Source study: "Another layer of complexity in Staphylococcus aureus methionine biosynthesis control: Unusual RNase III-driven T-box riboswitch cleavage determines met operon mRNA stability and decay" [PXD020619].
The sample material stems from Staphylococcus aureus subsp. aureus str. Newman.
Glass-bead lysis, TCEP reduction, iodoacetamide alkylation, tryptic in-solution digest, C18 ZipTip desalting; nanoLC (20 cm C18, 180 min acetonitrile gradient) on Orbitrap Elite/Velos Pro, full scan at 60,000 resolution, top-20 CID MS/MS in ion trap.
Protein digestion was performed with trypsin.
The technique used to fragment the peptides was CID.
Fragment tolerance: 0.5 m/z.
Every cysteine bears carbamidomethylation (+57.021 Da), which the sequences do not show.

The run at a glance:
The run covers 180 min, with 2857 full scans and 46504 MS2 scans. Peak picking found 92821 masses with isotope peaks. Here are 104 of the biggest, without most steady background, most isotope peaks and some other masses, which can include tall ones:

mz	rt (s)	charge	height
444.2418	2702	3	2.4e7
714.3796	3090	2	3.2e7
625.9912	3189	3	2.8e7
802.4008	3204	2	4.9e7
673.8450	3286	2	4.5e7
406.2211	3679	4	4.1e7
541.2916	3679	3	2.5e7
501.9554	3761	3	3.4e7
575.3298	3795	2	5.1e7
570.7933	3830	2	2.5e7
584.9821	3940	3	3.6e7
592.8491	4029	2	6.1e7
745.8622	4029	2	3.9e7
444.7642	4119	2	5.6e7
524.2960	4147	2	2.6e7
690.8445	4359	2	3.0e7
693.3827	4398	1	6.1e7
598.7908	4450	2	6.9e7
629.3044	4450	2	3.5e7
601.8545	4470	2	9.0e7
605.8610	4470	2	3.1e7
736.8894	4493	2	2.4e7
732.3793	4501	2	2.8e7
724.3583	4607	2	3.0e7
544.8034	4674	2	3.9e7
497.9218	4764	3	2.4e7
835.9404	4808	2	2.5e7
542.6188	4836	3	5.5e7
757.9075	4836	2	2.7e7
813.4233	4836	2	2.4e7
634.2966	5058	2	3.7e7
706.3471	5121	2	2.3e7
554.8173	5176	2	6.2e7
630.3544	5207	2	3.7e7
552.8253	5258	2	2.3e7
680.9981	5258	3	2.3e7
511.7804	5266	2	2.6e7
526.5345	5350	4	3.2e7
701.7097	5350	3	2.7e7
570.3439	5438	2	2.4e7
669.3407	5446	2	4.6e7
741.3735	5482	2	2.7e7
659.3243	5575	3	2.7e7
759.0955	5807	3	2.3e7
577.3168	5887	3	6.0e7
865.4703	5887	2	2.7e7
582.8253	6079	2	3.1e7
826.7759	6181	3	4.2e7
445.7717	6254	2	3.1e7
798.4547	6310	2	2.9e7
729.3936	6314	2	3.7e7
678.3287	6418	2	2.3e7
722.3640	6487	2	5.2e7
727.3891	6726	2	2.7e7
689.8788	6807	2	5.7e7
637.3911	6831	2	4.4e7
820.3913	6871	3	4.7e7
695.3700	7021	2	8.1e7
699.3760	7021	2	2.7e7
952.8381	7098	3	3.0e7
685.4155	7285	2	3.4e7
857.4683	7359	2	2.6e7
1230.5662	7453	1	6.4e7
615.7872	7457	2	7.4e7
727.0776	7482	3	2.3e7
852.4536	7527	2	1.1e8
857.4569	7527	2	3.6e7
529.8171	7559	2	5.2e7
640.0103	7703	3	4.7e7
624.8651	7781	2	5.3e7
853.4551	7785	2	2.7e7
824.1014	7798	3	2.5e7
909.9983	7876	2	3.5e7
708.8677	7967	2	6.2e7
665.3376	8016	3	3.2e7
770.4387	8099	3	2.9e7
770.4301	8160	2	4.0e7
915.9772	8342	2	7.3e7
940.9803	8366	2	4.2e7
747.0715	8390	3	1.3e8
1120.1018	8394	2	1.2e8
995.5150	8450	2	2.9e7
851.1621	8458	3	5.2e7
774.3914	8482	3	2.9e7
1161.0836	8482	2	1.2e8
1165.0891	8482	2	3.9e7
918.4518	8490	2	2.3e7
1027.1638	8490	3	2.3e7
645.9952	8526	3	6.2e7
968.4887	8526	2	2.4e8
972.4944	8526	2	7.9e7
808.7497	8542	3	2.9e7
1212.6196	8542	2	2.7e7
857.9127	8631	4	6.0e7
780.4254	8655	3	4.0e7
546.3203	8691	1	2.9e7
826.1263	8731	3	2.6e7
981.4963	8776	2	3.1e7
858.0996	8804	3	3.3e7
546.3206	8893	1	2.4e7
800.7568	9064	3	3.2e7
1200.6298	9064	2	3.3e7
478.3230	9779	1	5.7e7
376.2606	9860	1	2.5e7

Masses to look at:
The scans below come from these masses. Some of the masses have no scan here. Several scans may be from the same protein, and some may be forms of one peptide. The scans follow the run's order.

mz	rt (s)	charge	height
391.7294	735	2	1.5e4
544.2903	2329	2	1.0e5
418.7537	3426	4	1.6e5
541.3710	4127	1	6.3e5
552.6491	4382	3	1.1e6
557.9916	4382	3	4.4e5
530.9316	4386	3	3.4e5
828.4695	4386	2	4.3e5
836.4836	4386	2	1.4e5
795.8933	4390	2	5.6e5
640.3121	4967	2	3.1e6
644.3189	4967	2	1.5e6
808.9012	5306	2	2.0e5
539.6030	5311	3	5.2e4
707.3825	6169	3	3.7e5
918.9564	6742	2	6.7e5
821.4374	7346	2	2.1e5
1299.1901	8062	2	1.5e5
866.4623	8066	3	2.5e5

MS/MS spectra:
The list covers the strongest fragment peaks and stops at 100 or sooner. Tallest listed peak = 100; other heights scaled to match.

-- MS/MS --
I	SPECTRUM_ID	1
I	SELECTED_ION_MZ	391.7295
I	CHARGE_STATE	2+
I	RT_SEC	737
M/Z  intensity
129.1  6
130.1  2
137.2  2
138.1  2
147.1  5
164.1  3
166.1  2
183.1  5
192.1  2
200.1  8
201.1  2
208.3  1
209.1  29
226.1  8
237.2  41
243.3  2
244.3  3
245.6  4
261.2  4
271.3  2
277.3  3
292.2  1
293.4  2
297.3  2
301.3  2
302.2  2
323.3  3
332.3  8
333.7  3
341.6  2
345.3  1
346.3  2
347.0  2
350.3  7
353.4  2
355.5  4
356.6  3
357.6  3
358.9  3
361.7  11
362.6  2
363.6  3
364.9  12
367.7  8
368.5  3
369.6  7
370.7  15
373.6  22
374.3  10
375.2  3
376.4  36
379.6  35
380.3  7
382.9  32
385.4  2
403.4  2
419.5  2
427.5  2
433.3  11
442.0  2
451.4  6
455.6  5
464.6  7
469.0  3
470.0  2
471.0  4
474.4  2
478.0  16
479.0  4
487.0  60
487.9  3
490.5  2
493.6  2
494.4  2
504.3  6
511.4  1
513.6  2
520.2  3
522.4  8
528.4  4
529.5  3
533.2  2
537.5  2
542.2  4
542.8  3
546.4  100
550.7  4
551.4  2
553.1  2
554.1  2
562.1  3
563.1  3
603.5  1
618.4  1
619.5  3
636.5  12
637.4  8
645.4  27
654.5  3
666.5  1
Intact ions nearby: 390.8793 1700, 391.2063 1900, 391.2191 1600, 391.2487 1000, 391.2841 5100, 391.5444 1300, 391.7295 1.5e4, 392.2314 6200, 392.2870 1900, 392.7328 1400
Ions assigned: 147.1 [y1] | 261.2 [y2] | 433.3 [y4] | 546.4 [y5] | 645.4 [y6] | 237.2 [b2] | 350.3 [b3] | 451.4 [b4] | 522.4 [b5] | 636.5 [b6] | 528.4 [y5-H2O] | 504.3 [b5-H2O] | 619.5 [b6-NH3] | 209.1 [a2] | 382.9 [p-H2O++]
Best candidate: HVITANK - 0.99
Source protein: Homoserine dehydrogenase (metL, A0A0H3K8E1)

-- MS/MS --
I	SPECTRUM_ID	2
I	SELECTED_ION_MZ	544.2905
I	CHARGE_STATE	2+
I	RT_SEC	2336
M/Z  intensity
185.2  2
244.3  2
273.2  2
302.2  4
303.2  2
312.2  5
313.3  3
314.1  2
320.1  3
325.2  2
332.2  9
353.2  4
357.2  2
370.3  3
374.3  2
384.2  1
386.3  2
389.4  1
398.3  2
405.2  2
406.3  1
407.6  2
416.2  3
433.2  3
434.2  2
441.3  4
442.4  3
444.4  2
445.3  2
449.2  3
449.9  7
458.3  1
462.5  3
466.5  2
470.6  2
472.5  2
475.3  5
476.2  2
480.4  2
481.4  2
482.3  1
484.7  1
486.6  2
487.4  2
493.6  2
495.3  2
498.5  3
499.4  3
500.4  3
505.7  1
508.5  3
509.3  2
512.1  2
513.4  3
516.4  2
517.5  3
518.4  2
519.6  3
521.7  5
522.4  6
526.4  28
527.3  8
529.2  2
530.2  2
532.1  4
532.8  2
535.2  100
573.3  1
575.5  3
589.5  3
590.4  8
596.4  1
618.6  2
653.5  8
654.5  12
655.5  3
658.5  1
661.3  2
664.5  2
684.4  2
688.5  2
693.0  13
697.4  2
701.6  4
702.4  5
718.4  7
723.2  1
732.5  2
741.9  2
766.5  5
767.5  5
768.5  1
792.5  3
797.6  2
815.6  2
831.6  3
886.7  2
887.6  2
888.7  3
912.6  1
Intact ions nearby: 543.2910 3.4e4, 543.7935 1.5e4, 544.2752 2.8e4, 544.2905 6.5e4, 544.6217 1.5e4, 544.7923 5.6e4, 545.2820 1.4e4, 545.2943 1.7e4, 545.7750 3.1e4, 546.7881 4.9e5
Ions assigned: 374.3 [y3] | 475.3 [y4] | 590.4 [y5] | 718.4 [y6] | 831.6 [y7] | 370.3 [b3] | 353.2 [b3-NH3] | 481.4 [b4-NH3] | 535.2 [p-H2O++] | 476.2 [y4 isotope]
Best candidate: QQIQDTLNK - 0.99
Source protein: Homoserine dehydrogenase (metL, A0A0H3K8E1)

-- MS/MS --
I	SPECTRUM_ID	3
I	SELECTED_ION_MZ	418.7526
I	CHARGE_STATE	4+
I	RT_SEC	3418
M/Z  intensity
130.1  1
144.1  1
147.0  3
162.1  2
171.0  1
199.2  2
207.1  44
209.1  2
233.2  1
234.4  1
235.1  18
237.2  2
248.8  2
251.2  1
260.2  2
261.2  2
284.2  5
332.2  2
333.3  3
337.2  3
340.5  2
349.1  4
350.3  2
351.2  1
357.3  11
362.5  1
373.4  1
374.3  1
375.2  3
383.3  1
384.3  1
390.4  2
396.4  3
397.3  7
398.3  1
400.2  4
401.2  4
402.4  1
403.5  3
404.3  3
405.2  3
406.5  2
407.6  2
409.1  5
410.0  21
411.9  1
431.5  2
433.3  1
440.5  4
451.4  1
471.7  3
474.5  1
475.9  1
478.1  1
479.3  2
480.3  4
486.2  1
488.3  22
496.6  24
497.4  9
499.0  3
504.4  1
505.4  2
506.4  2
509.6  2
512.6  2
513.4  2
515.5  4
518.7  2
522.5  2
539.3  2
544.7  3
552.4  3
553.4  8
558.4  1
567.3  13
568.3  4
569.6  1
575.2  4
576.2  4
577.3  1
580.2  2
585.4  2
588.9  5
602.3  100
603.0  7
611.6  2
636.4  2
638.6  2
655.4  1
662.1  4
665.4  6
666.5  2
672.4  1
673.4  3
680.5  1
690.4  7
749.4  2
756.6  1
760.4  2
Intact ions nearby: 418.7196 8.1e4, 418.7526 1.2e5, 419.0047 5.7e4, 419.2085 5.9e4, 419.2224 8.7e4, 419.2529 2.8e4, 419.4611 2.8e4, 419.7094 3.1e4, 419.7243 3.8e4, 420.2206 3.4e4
Ions assigned: 147.0 [y1] | 567.3 [y5] | 662.1 [y12++] | 237.2 [b2] | 588.9 [b11++] | 602.3 [y11-H2O++] | 496.6 [b9++ or y4] | 568.3 [y5 isotope]
Best candidate: HVITANKDLLAVHLK - 0.99
Source protein: Homoserine dehydrogenase (metL, A0A0H3K8E1)

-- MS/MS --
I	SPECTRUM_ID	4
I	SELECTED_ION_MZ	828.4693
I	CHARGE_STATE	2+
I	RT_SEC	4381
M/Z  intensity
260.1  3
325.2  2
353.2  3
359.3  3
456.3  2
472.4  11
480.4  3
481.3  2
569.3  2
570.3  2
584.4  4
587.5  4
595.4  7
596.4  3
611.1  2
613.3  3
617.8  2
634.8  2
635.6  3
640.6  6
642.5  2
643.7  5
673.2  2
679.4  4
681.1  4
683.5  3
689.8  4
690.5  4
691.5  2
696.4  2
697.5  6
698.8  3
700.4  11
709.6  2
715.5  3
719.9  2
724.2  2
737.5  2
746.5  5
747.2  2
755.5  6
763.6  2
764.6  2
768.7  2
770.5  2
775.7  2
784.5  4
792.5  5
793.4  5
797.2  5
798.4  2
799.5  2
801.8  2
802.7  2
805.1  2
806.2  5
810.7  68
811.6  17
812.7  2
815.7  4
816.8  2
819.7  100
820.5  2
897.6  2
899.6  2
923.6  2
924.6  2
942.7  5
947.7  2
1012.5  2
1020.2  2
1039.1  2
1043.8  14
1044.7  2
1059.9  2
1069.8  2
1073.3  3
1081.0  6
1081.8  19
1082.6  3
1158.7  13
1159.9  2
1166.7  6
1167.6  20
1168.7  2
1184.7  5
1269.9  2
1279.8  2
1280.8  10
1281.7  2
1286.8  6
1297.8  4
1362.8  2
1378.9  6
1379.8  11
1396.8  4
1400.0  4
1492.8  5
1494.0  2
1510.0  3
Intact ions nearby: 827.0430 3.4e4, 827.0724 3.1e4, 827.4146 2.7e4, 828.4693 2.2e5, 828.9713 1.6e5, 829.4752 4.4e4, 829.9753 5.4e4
Against scan 2, this peptide measures about 568.36 Da heavier. Moved by the same mass: that scan's y3 to 942.7 (y8 here), y4 to 1043.8 (y9 here), y5 to 1158.7 (y10 here), y6 to 1286.8 (y11 here), y7 to 1400.0 (y12 here).
Ions assigned: 359.3 [y3] | 472.4 [y4] | 587.5 [y5] | 715.5 [y6] | 942.7 [y8] | 1043.8 [y9] | 1158.7 [y10] | 1286.8 [y11] | 1400.0 [y12] | 700.4 [y12++] | 764.6 [y13++] | 613.3 [b5] | 1184.7 [b10] | 1297.8 [b11] | 1396.8 [b12] | 353.2 [b3-NH3] | 480.4 [b4-H2O] | 595.4 [b5-H2O] | 924.6 [b8-NH3] | 1166.7 [b10-H2O] | 1167.6 [b10-NH3] | 1279.8 [b11-H2O] | 1280.8 [b11-NH3] | 1378.9 [b12-H2O] | 1379.8 [b12-NH3] | 819.7 [p-H2O++] | 1044.7 [y9 isotope] | 1168.7 [b10-NH3 isotope] | 1281.7 [b11-NH3 isotope]
Best candidate: QQIQDTLNKDIVIK - 0.99
Source protein: Homoserine dehydrogenase (metL, A0A0H3K8E1)

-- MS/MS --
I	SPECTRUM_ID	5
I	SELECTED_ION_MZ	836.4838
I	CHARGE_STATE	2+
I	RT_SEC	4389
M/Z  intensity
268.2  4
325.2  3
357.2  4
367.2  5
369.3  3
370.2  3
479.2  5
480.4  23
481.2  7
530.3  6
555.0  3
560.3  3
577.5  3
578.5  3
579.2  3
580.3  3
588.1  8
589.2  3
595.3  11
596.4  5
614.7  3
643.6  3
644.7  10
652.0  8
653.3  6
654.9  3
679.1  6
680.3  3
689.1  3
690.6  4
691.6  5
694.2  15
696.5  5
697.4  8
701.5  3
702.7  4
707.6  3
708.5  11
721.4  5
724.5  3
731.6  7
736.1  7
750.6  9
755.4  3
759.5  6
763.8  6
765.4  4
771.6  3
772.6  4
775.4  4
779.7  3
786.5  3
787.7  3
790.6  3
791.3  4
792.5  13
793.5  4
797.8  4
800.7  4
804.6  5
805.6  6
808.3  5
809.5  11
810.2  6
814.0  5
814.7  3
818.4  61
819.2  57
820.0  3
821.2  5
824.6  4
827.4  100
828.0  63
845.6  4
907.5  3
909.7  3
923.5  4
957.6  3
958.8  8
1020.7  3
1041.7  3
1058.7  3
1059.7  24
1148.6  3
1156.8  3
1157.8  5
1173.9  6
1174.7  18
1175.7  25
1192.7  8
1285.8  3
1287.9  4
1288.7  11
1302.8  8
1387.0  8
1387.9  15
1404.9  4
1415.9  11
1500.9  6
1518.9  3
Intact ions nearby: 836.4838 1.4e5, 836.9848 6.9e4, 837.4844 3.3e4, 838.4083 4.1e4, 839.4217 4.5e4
Against scan 4, this peptide measures about 16.03 Da heavier. Moved by the same mass: scan 4's y6 to 731.6, y9 to 1059.7, y10 to 1174.7, y11 to 1302.8, y12 to 1415.9.
Ions assigned: 268.2 [y2] | 367.2 [y3] | 480.4 [y4] | 731.6 [y6] | 845.6 [y7] | 1059.7 [y9] | 1174.7 [y10] | 588.1 [y10++] | 1302.8 [y11] | 1415.9 [y12] | 708.5 [y12++] | 370.2 [b3] | 1192.7 [b10] | 577.5 [y5-H2O] | 578.5 [y5-NH3] | 1041.7 [y9-H2O] | 1156.8 [y10-H2O] | 1157.8 [y10-NH3] | 1285.8 [y11-NH3] | 595.3 [b5-H2O] | 696.5 [b6-H2O] | 697.4 [b6-NH3] | 809.5 [b7-H2O] | 923.5 [b8-H2O] | 1175.7 [b10-NH3] | 1288.7 [b11-NH3] | 1387.9 [b12-NH3] | 1500.9 [b13-NH3] | 750.6 [b13-H2O++]
Best candidate: QQIQDTLNK(+8)DIVIK(+8) - 0.99
Source protein: Homoserine dehydrogenase (metL, A0A0H3K8E1)

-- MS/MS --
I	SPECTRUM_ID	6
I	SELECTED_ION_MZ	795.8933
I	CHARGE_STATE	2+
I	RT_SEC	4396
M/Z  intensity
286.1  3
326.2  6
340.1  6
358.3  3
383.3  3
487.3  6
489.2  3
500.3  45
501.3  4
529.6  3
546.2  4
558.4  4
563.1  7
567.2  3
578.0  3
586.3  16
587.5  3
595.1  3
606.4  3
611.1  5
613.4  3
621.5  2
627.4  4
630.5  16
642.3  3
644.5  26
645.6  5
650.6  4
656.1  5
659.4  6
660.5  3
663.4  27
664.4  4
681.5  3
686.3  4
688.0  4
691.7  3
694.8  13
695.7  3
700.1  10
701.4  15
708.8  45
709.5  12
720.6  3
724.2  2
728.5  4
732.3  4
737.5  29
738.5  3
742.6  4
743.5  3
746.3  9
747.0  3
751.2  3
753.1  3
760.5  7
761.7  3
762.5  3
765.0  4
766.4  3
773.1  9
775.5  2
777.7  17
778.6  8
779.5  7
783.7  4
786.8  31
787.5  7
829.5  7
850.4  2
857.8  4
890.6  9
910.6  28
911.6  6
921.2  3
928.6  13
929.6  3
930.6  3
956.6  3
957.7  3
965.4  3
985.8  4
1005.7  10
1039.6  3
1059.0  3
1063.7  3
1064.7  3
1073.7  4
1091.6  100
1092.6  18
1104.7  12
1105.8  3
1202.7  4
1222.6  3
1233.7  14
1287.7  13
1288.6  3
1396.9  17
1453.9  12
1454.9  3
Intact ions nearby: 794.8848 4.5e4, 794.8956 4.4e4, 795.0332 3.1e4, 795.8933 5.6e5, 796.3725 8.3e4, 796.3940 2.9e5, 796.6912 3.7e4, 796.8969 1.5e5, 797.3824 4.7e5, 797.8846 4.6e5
Ions assigned: 500.3 [y5] | 663.4 [y6] | 762.5 [y7] | 890.6 [y8] | 1005.7 [y9] | 1104.7 [y10] | 1233.7 [y11] | 1396.9 [y12] | 1453.9 [y13] | 358.3 [b3] | 487.3 [b4] | 586.3 [b5] | 701.4 [b6] | 829.5 [b7] | 928.6 [b8] | 1091.6 [b9] | 1287.7 [b11] | 644.5 [b11++] | 708.8 [b12++] | 737.5 [b13++] | 910.6 [b8-H2O] | 700.1 [b12-H2O++] | 558.4 [a5] | 786.8 [p-H2O++] | 501.3 [y5 isotope] | 587.5 [b5 isotope] | 664.4 [y6 isotope] | 929.6 [b8 isotope] | 1092.6 [b9 isotope] | 1105.8 [y10 isotope] | 1288.6 [b11 isotope] | 1454.9 [y13 isotope]
Best candidate: HGYEVDKVYPVEGV - 0.99
Source protein: Homoserine dehydrogenase (metL, A0A0H3K8E1)

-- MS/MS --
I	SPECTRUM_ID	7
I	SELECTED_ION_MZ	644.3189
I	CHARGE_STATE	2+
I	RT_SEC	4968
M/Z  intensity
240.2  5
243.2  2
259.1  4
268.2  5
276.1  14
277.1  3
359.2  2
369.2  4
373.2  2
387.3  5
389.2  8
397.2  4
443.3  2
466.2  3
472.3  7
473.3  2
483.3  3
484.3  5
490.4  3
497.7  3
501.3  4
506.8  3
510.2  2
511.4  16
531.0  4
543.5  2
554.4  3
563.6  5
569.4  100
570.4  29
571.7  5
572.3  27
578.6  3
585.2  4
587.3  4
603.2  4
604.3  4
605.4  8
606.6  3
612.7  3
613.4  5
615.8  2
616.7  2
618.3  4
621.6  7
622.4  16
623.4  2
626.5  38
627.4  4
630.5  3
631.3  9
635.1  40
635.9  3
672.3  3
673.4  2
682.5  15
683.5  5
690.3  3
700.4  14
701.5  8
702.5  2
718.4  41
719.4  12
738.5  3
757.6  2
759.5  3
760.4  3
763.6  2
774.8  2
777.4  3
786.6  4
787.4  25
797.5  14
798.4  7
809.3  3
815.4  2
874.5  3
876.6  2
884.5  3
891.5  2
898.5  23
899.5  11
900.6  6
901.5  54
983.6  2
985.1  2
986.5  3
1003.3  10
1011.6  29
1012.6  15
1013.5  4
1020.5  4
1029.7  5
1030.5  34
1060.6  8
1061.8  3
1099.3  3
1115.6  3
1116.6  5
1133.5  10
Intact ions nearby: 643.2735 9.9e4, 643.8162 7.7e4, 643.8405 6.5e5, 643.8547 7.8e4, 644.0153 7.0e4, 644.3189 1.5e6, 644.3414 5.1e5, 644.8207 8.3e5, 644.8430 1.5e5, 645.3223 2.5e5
Ions assigned: 268.2 [y2] | 397.2 [y3] | 511.4 [y4] | 787.4 [y6] | 901.5 [y7] | 1030.5 [y8] | 572.3 [y9++] | 387.3 [b4] | 501.3 [b5] | 777.4 [b7] | 891.5 [b8] | 1020.5 [b9] | 1133.5 [b10] | 622.4 [y5-H2O] | 884.5 [y7-NH3] | 240.2 [b3-H2O] | 369.2 [b4-H2O] | 483.3 [b5-H2O] | 484.3 [b5-NH3] | 631.3 [b6-NH3] | 760.4 [b7-NH3] | 874.5 [b8-NH3] | 1115.6 [b10-H2O] | 359.2 [a4] | 635.1 [p-H2O++]
Best candidate: GSIENFENELK(+8) - 0.99
Source protein: Homoserine dehydrogenase (metL, A0A0H3K8E1)

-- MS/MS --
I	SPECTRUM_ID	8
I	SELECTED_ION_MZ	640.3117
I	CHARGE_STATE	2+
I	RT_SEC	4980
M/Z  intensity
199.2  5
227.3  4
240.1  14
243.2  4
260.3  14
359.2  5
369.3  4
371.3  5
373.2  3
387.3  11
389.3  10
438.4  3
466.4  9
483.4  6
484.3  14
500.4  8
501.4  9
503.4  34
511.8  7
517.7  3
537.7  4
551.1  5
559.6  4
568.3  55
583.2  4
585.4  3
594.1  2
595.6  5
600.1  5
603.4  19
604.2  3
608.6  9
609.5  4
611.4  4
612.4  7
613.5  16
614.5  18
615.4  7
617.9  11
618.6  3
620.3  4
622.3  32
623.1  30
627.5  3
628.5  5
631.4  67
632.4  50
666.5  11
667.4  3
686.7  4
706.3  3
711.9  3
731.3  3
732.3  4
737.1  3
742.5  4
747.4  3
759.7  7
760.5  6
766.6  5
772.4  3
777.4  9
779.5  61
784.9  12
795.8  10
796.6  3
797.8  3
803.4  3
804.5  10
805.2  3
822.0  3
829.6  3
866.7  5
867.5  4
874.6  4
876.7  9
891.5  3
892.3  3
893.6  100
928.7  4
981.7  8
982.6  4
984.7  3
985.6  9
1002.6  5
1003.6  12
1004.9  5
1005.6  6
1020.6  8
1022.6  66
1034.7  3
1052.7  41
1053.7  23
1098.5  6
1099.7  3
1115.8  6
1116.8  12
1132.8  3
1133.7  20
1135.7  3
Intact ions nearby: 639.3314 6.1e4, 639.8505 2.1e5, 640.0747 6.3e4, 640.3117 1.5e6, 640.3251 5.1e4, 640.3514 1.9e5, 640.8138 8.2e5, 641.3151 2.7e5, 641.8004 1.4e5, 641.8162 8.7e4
Against scan 7, the neutral mass is about 8.01 Da lighter. The peaks in common include scan 7's b4, b5, b7, b8, b9 and b10. Shifted by that mass: that scan's y2 to 260.3, y3 to 389.3, y4 to 503.4, y6 to 779.5, y7 to 893.6.
Ions assigned: 260.3 [y2] | 389.3 [y3] | 503.4 [y4] | 632.4 [y5] | 779.5 [y6] | 893.6 [y7] | 1022.6 [y8] | 1135.7 [y9] | 568.3 [y9++] | 387.3 [b4] | 501.4 [b5] | 777.4 [b7] | 891.5 [b8] | 1020.6 [b9] | 1133.7 [b10] | 243.2 [y2-NH3] | 371.3 [y3-H2O] | 614.5 [y5-H2O] | 1005.6 [y8-NH3] | 240.1 [b3-H2O] | 369.3 [b4-H2O] | 484.3 [b5-NH3] | 359.2 [a4] | 631.4 [p-H2O++]
Best candidate: GSIENFENELK - 0.99
Source protein: Homoserine dehydrogenase (metL, A0A0H3K8E1)

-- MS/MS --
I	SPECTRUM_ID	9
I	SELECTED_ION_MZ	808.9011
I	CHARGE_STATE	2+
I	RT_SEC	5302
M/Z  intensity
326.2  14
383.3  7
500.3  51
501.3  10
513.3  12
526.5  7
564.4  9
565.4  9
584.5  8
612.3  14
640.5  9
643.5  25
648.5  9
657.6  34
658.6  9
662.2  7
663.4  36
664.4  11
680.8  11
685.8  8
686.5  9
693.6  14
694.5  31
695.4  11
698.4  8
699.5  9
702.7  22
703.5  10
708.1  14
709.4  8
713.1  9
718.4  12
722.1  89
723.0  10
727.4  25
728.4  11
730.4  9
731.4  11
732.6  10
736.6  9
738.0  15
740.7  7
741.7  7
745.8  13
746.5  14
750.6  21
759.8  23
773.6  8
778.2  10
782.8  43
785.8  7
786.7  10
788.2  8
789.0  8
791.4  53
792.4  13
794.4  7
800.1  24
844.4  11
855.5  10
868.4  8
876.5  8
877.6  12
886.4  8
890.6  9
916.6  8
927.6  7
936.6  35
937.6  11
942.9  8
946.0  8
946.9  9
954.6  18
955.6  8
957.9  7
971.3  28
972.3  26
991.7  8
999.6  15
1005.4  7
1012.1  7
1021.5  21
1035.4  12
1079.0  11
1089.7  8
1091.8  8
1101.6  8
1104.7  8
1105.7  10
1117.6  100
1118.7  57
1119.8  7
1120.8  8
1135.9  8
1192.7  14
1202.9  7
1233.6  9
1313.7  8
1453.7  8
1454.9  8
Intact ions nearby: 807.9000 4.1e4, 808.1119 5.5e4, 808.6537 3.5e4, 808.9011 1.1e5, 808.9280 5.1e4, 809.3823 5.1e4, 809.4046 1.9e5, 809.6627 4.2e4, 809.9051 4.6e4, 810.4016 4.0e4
Compared with scan 6, the neutral mass is about 26.02 Da heavier. The peaks in common include scan 6's y5, y6, y8, y9, y10, y11 and y13. Moved by the same mass: that scan's b4 to 513.3, b5 to 612.3, b6 to 727.4, b7 to 855.5, b8 to 954.6.
Ions assigned: 500.3 [y5] | 663.4 [y6] | 890.6 [y8] | 1005.4 [y9] | 1104.7 [y10] | 1233.6 [y11] | 1453.7 [y13] | 513.3 [b4] | 612.3 [b5] | 727.4 [b6] | 855.5 [b7] | 954.6 [b8] | 1117.6 [b9] | 1313.7 [b11] | 657.6 [b11++] | 722.1 [b12++] | 936.6 [b8-H2O] | 1089.7 [a9] | 800.1 [p-H2O++] | 501.3 [y5 isotope] | 664.4 [y6 isotope] | 728.4 [b6 isotope] | 937.6 [b8-H2O isotope] | 955.6 [b8 isotope] | 1118.7 [b9 isotope]
Best candidate: (+26)-HGYEVDKVYPVEGV - 0.85
Source protein: Homoserine dehydrogenase (metL, A0A0H3K8E1)

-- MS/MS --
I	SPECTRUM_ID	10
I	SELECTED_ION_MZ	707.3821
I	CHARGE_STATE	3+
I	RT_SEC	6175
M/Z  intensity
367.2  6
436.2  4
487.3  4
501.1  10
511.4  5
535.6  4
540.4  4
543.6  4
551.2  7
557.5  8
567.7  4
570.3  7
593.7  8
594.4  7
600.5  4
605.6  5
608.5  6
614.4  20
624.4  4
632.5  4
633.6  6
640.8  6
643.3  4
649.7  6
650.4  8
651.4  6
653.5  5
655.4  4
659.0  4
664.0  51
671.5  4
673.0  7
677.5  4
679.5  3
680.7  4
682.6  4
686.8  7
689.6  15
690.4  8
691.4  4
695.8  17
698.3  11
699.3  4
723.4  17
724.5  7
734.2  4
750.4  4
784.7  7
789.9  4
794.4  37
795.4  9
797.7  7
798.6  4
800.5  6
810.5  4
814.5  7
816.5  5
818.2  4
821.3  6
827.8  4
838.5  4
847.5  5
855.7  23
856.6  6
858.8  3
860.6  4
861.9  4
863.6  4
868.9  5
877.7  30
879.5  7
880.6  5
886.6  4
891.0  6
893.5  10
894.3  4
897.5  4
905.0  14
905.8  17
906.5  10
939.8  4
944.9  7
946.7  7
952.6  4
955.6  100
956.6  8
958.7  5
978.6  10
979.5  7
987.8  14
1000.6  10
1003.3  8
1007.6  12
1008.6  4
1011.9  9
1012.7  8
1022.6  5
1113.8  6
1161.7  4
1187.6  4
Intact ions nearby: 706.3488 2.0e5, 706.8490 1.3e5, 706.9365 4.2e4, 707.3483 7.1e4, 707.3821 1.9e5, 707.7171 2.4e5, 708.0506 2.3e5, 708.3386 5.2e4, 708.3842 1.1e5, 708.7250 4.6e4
Ions assigned: 367.2 [y3] | 723.4 [y6] | 794.4 [y7] | 893.5 [y8] | 1007.6 [y9] | 570.3 [b6] | 671.5 [b7] | 1000.6 [b10] | 501.1 [b10++] | 1113.8 [b11] | 614.4 [b12++] | 664.0 [b13++] | 877.7 [b17++] | 905.8 [b18++] | 987.8 [b19++] | 978.6 [b19-H2O++] | 724.5 [y6 isotope] | 795.4 [y7 isotope] | 894.3 [y8 isotope] | 1008.6 [y9 isotope]
Best candidate: RGISGVTLTDINVADQLGYK - 0.99
Source protein: Homoserine dehydrogenase (metL, A0A0H3K8E1)

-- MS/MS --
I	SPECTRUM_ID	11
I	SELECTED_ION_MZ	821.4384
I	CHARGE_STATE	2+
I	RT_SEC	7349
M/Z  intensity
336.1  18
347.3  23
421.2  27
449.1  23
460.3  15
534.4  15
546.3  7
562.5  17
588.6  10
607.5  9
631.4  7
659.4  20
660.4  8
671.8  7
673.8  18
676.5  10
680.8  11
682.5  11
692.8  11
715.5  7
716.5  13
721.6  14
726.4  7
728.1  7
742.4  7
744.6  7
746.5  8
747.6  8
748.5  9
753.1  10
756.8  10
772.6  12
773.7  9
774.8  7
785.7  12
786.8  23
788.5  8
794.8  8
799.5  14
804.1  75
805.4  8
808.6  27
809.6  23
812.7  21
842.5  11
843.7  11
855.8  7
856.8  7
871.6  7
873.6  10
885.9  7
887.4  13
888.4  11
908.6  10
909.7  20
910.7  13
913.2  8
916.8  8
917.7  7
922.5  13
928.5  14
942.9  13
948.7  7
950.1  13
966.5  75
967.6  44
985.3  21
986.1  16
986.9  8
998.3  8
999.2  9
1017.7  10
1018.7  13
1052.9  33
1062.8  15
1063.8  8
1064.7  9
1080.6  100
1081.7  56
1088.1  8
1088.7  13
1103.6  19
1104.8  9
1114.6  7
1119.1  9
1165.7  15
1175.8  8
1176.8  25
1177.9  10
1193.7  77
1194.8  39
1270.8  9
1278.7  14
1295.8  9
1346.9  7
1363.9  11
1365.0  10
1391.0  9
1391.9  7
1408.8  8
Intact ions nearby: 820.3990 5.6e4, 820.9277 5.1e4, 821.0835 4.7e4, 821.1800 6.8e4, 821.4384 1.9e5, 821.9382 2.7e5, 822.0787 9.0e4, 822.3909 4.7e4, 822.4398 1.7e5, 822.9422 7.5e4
Ions assigned: 347.3 [y3] | 460.3 [y4] | 607.5 [y5] | 721.6 [y6] | 808.6 [y7] | 909.7 [y8] | 966.5 [y9] | 1080.6 [y10] | 1193.7 [y11] | 1363.9 [y13] | 682.5 [y13++] | 336.1 [b3] | 449.1 [b4] | 562.5 [b5] | 676.5 [b6] | 1295.8 [b12] | 1408.8 [b13] | 948.7 [y9-H2O] | 1175.8 [y11-H2O] | 1346.9 [y13-NH3] | 659.4 [b6-NH3] | 715.5 [b7-H2O] | 1278.7 [b12-NH3] | 421.2 [a4] | 534.4 [a5] | 812.7 [p-H2O++] | 660.4 [b6-NH3 isotope] | 910.7 [y8 isotope] | 967.6 [y9 isotope] | 1081.7 [y10 isotope] | 1194.8 [y11 isotope] | 1365.0 [y13 isotope]
Best candidate: FMGILNGTSNFILSK - 0.99
Source protein: Homoserine dehydrogenase (metL, A0A0H3K8E1)

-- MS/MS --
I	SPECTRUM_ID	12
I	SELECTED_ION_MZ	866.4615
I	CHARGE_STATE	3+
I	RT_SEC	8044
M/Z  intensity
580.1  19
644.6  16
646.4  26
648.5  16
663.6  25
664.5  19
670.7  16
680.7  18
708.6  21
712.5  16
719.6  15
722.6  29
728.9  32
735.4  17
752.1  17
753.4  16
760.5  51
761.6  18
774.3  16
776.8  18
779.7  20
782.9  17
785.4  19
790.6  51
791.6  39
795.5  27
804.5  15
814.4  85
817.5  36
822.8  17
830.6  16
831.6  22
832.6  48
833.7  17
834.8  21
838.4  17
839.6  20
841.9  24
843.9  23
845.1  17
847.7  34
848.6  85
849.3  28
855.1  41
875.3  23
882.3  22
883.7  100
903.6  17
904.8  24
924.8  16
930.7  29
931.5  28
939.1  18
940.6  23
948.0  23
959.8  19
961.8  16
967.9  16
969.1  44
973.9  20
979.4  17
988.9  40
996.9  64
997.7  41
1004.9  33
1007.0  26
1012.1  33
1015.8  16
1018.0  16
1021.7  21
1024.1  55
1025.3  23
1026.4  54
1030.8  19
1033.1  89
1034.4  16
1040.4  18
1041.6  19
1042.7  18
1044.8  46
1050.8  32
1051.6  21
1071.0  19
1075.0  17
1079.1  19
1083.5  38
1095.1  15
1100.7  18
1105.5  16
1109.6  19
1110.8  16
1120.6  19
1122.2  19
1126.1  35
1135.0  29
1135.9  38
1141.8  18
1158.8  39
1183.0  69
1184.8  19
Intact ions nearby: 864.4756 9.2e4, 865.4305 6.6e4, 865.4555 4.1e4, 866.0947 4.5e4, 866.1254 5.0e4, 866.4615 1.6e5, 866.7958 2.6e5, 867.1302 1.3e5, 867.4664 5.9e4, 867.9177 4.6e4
Ions assigned: 646.4 [y6] | 760.5 [y7] | 930.7 [y9] | 1044.8 [y10] | 1158.8 [y11] | 728.9 [y14++] | 883.7 [y17++] | 832.6 [b9] | 1141.8 [b12] | 1012.1 [b21++] | 1183.0 [b24++] | 1126.1 [y23++ or b23++] | 761.6 [y7 isotope] | 833.7 [b9 isotope]
Best candidate: FEASVAGGIPIVNAINNGLNANNISK - 0.90
Source protein: Homoserine dehydrogenase (metL, A0A0H3K8E1)

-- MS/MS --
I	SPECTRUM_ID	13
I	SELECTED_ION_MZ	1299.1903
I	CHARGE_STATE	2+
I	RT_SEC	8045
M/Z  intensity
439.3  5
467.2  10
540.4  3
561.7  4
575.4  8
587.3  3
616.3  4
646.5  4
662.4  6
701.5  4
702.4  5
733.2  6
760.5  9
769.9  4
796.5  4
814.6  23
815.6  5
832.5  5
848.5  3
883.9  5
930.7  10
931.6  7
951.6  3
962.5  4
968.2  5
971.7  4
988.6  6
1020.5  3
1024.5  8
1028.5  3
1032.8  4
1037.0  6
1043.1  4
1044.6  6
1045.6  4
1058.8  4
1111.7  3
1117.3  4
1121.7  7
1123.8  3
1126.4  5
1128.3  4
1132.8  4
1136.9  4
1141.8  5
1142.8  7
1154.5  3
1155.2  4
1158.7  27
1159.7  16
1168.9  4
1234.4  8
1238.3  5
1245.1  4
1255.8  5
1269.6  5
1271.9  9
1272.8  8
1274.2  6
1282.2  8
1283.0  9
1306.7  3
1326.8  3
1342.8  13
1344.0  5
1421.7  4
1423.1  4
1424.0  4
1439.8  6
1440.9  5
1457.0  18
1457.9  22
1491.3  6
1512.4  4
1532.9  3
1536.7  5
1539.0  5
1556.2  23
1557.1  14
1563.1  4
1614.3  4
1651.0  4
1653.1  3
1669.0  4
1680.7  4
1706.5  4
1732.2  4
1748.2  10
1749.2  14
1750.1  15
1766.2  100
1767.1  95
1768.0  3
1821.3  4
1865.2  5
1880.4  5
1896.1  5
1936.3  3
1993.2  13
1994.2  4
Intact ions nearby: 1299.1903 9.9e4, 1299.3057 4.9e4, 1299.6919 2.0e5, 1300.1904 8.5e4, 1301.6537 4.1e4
Same neutral mass as scan 12, at another charge and at about the same time. The peaks in common include that scan's b9, b12, y6, y7, y9, y10 and y11.
Ions assigned: 575.4 [y5] | 646.5 [y6] | 760.5 [y7] | 930.7 [y9] | 1044.6 [y10] | 1158.7 [y11] | 1271.9 [y12] | 1342.8 [y13] | 1457.0 [y14] | 1556.2 [y15] | 1669.0 [y16] | 1766.2 [y17] | 1936.3 [y19] | 1993.2 [y20] | 662.4 [b7] | 832.5 [b9] | 1141.8 [b12] | 1255.8 [b13] | 1326.8 [b14] | 1539.0 [y15-NH3] | 1749.2 [y17-NH3] | 587.3 [b6-H2O] | 701.5 [b8-H2O] | 814.6 [b9-H2O] | 1123.8 [b12-H2O] | 815.6 [b9-H2O isotope] | 931.6 [y9 isotope] | 1045.6 [y10 isotope] | 1159.7 [y11 isotope] | 1272.8 [y12 isotope] | 1344.0 [y13 isotope] | 1557.1 [y15 isotope] | 1750.1 [y17-NH3 isotope] | 1767.1 [y17 isotope] | 1994.2 [y20 isotope]
Best candidate: FEASVAGGIPIVNAINNGLNANNISK - 0.99
Source protein: Homoserine dehydrogenase (metL, A0A0H3K8E1)

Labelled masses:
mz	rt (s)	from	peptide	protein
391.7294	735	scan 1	HVITANK	metL
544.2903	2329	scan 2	QQIQDTLNK	metL
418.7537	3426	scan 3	HVITANKDLLAVHLK	metL
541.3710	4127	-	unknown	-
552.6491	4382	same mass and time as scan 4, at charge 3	QQIQDTLNKDIVIK	metL
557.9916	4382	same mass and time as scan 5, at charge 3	QQIQDTLNK(+8)DIVIK(+8)	metL
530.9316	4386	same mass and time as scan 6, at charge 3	HGYEVDKVYPVEGV	metL
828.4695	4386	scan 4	QQIQDTLNKDIVIK	metL
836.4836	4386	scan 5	QQIQDTLNK(+8)DIVIK(+8)	metL
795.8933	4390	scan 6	HGYEVDKVYPVEGV	metL
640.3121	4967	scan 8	GSIENFENELK	metL
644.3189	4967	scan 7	GSIENFENELK(+8)	metL
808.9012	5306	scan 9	(+26)-HGYEVDKVYPVEGV	metL
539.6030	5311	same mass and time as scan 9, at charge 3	(+26)-HGYEVDKVYPVEGV	metL
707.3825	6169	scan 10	RGISGVTLTDINVADQLGYK	metL
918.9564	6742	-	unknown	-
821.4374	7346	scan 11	FMGILNGTSNFILSK	metL
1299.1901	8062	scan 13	FEASVAGGIPIVNAINNGLNANNISK	metL
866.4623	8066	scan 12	FEASVAGGIPIVNAINNGLNANNISK	metL

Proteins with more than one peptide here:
- Scans 1, 2, 3, 4, 5, 6, 7, 8, 9, 10, 11, 12 and 13: 9 peptides of Homoserine dehydrogenase (metL, A0A0H3K8E1). These scans cover residues 27-40, 99-113, 128-168, 226-245, 366-376 and 413-426 of its 426 residues.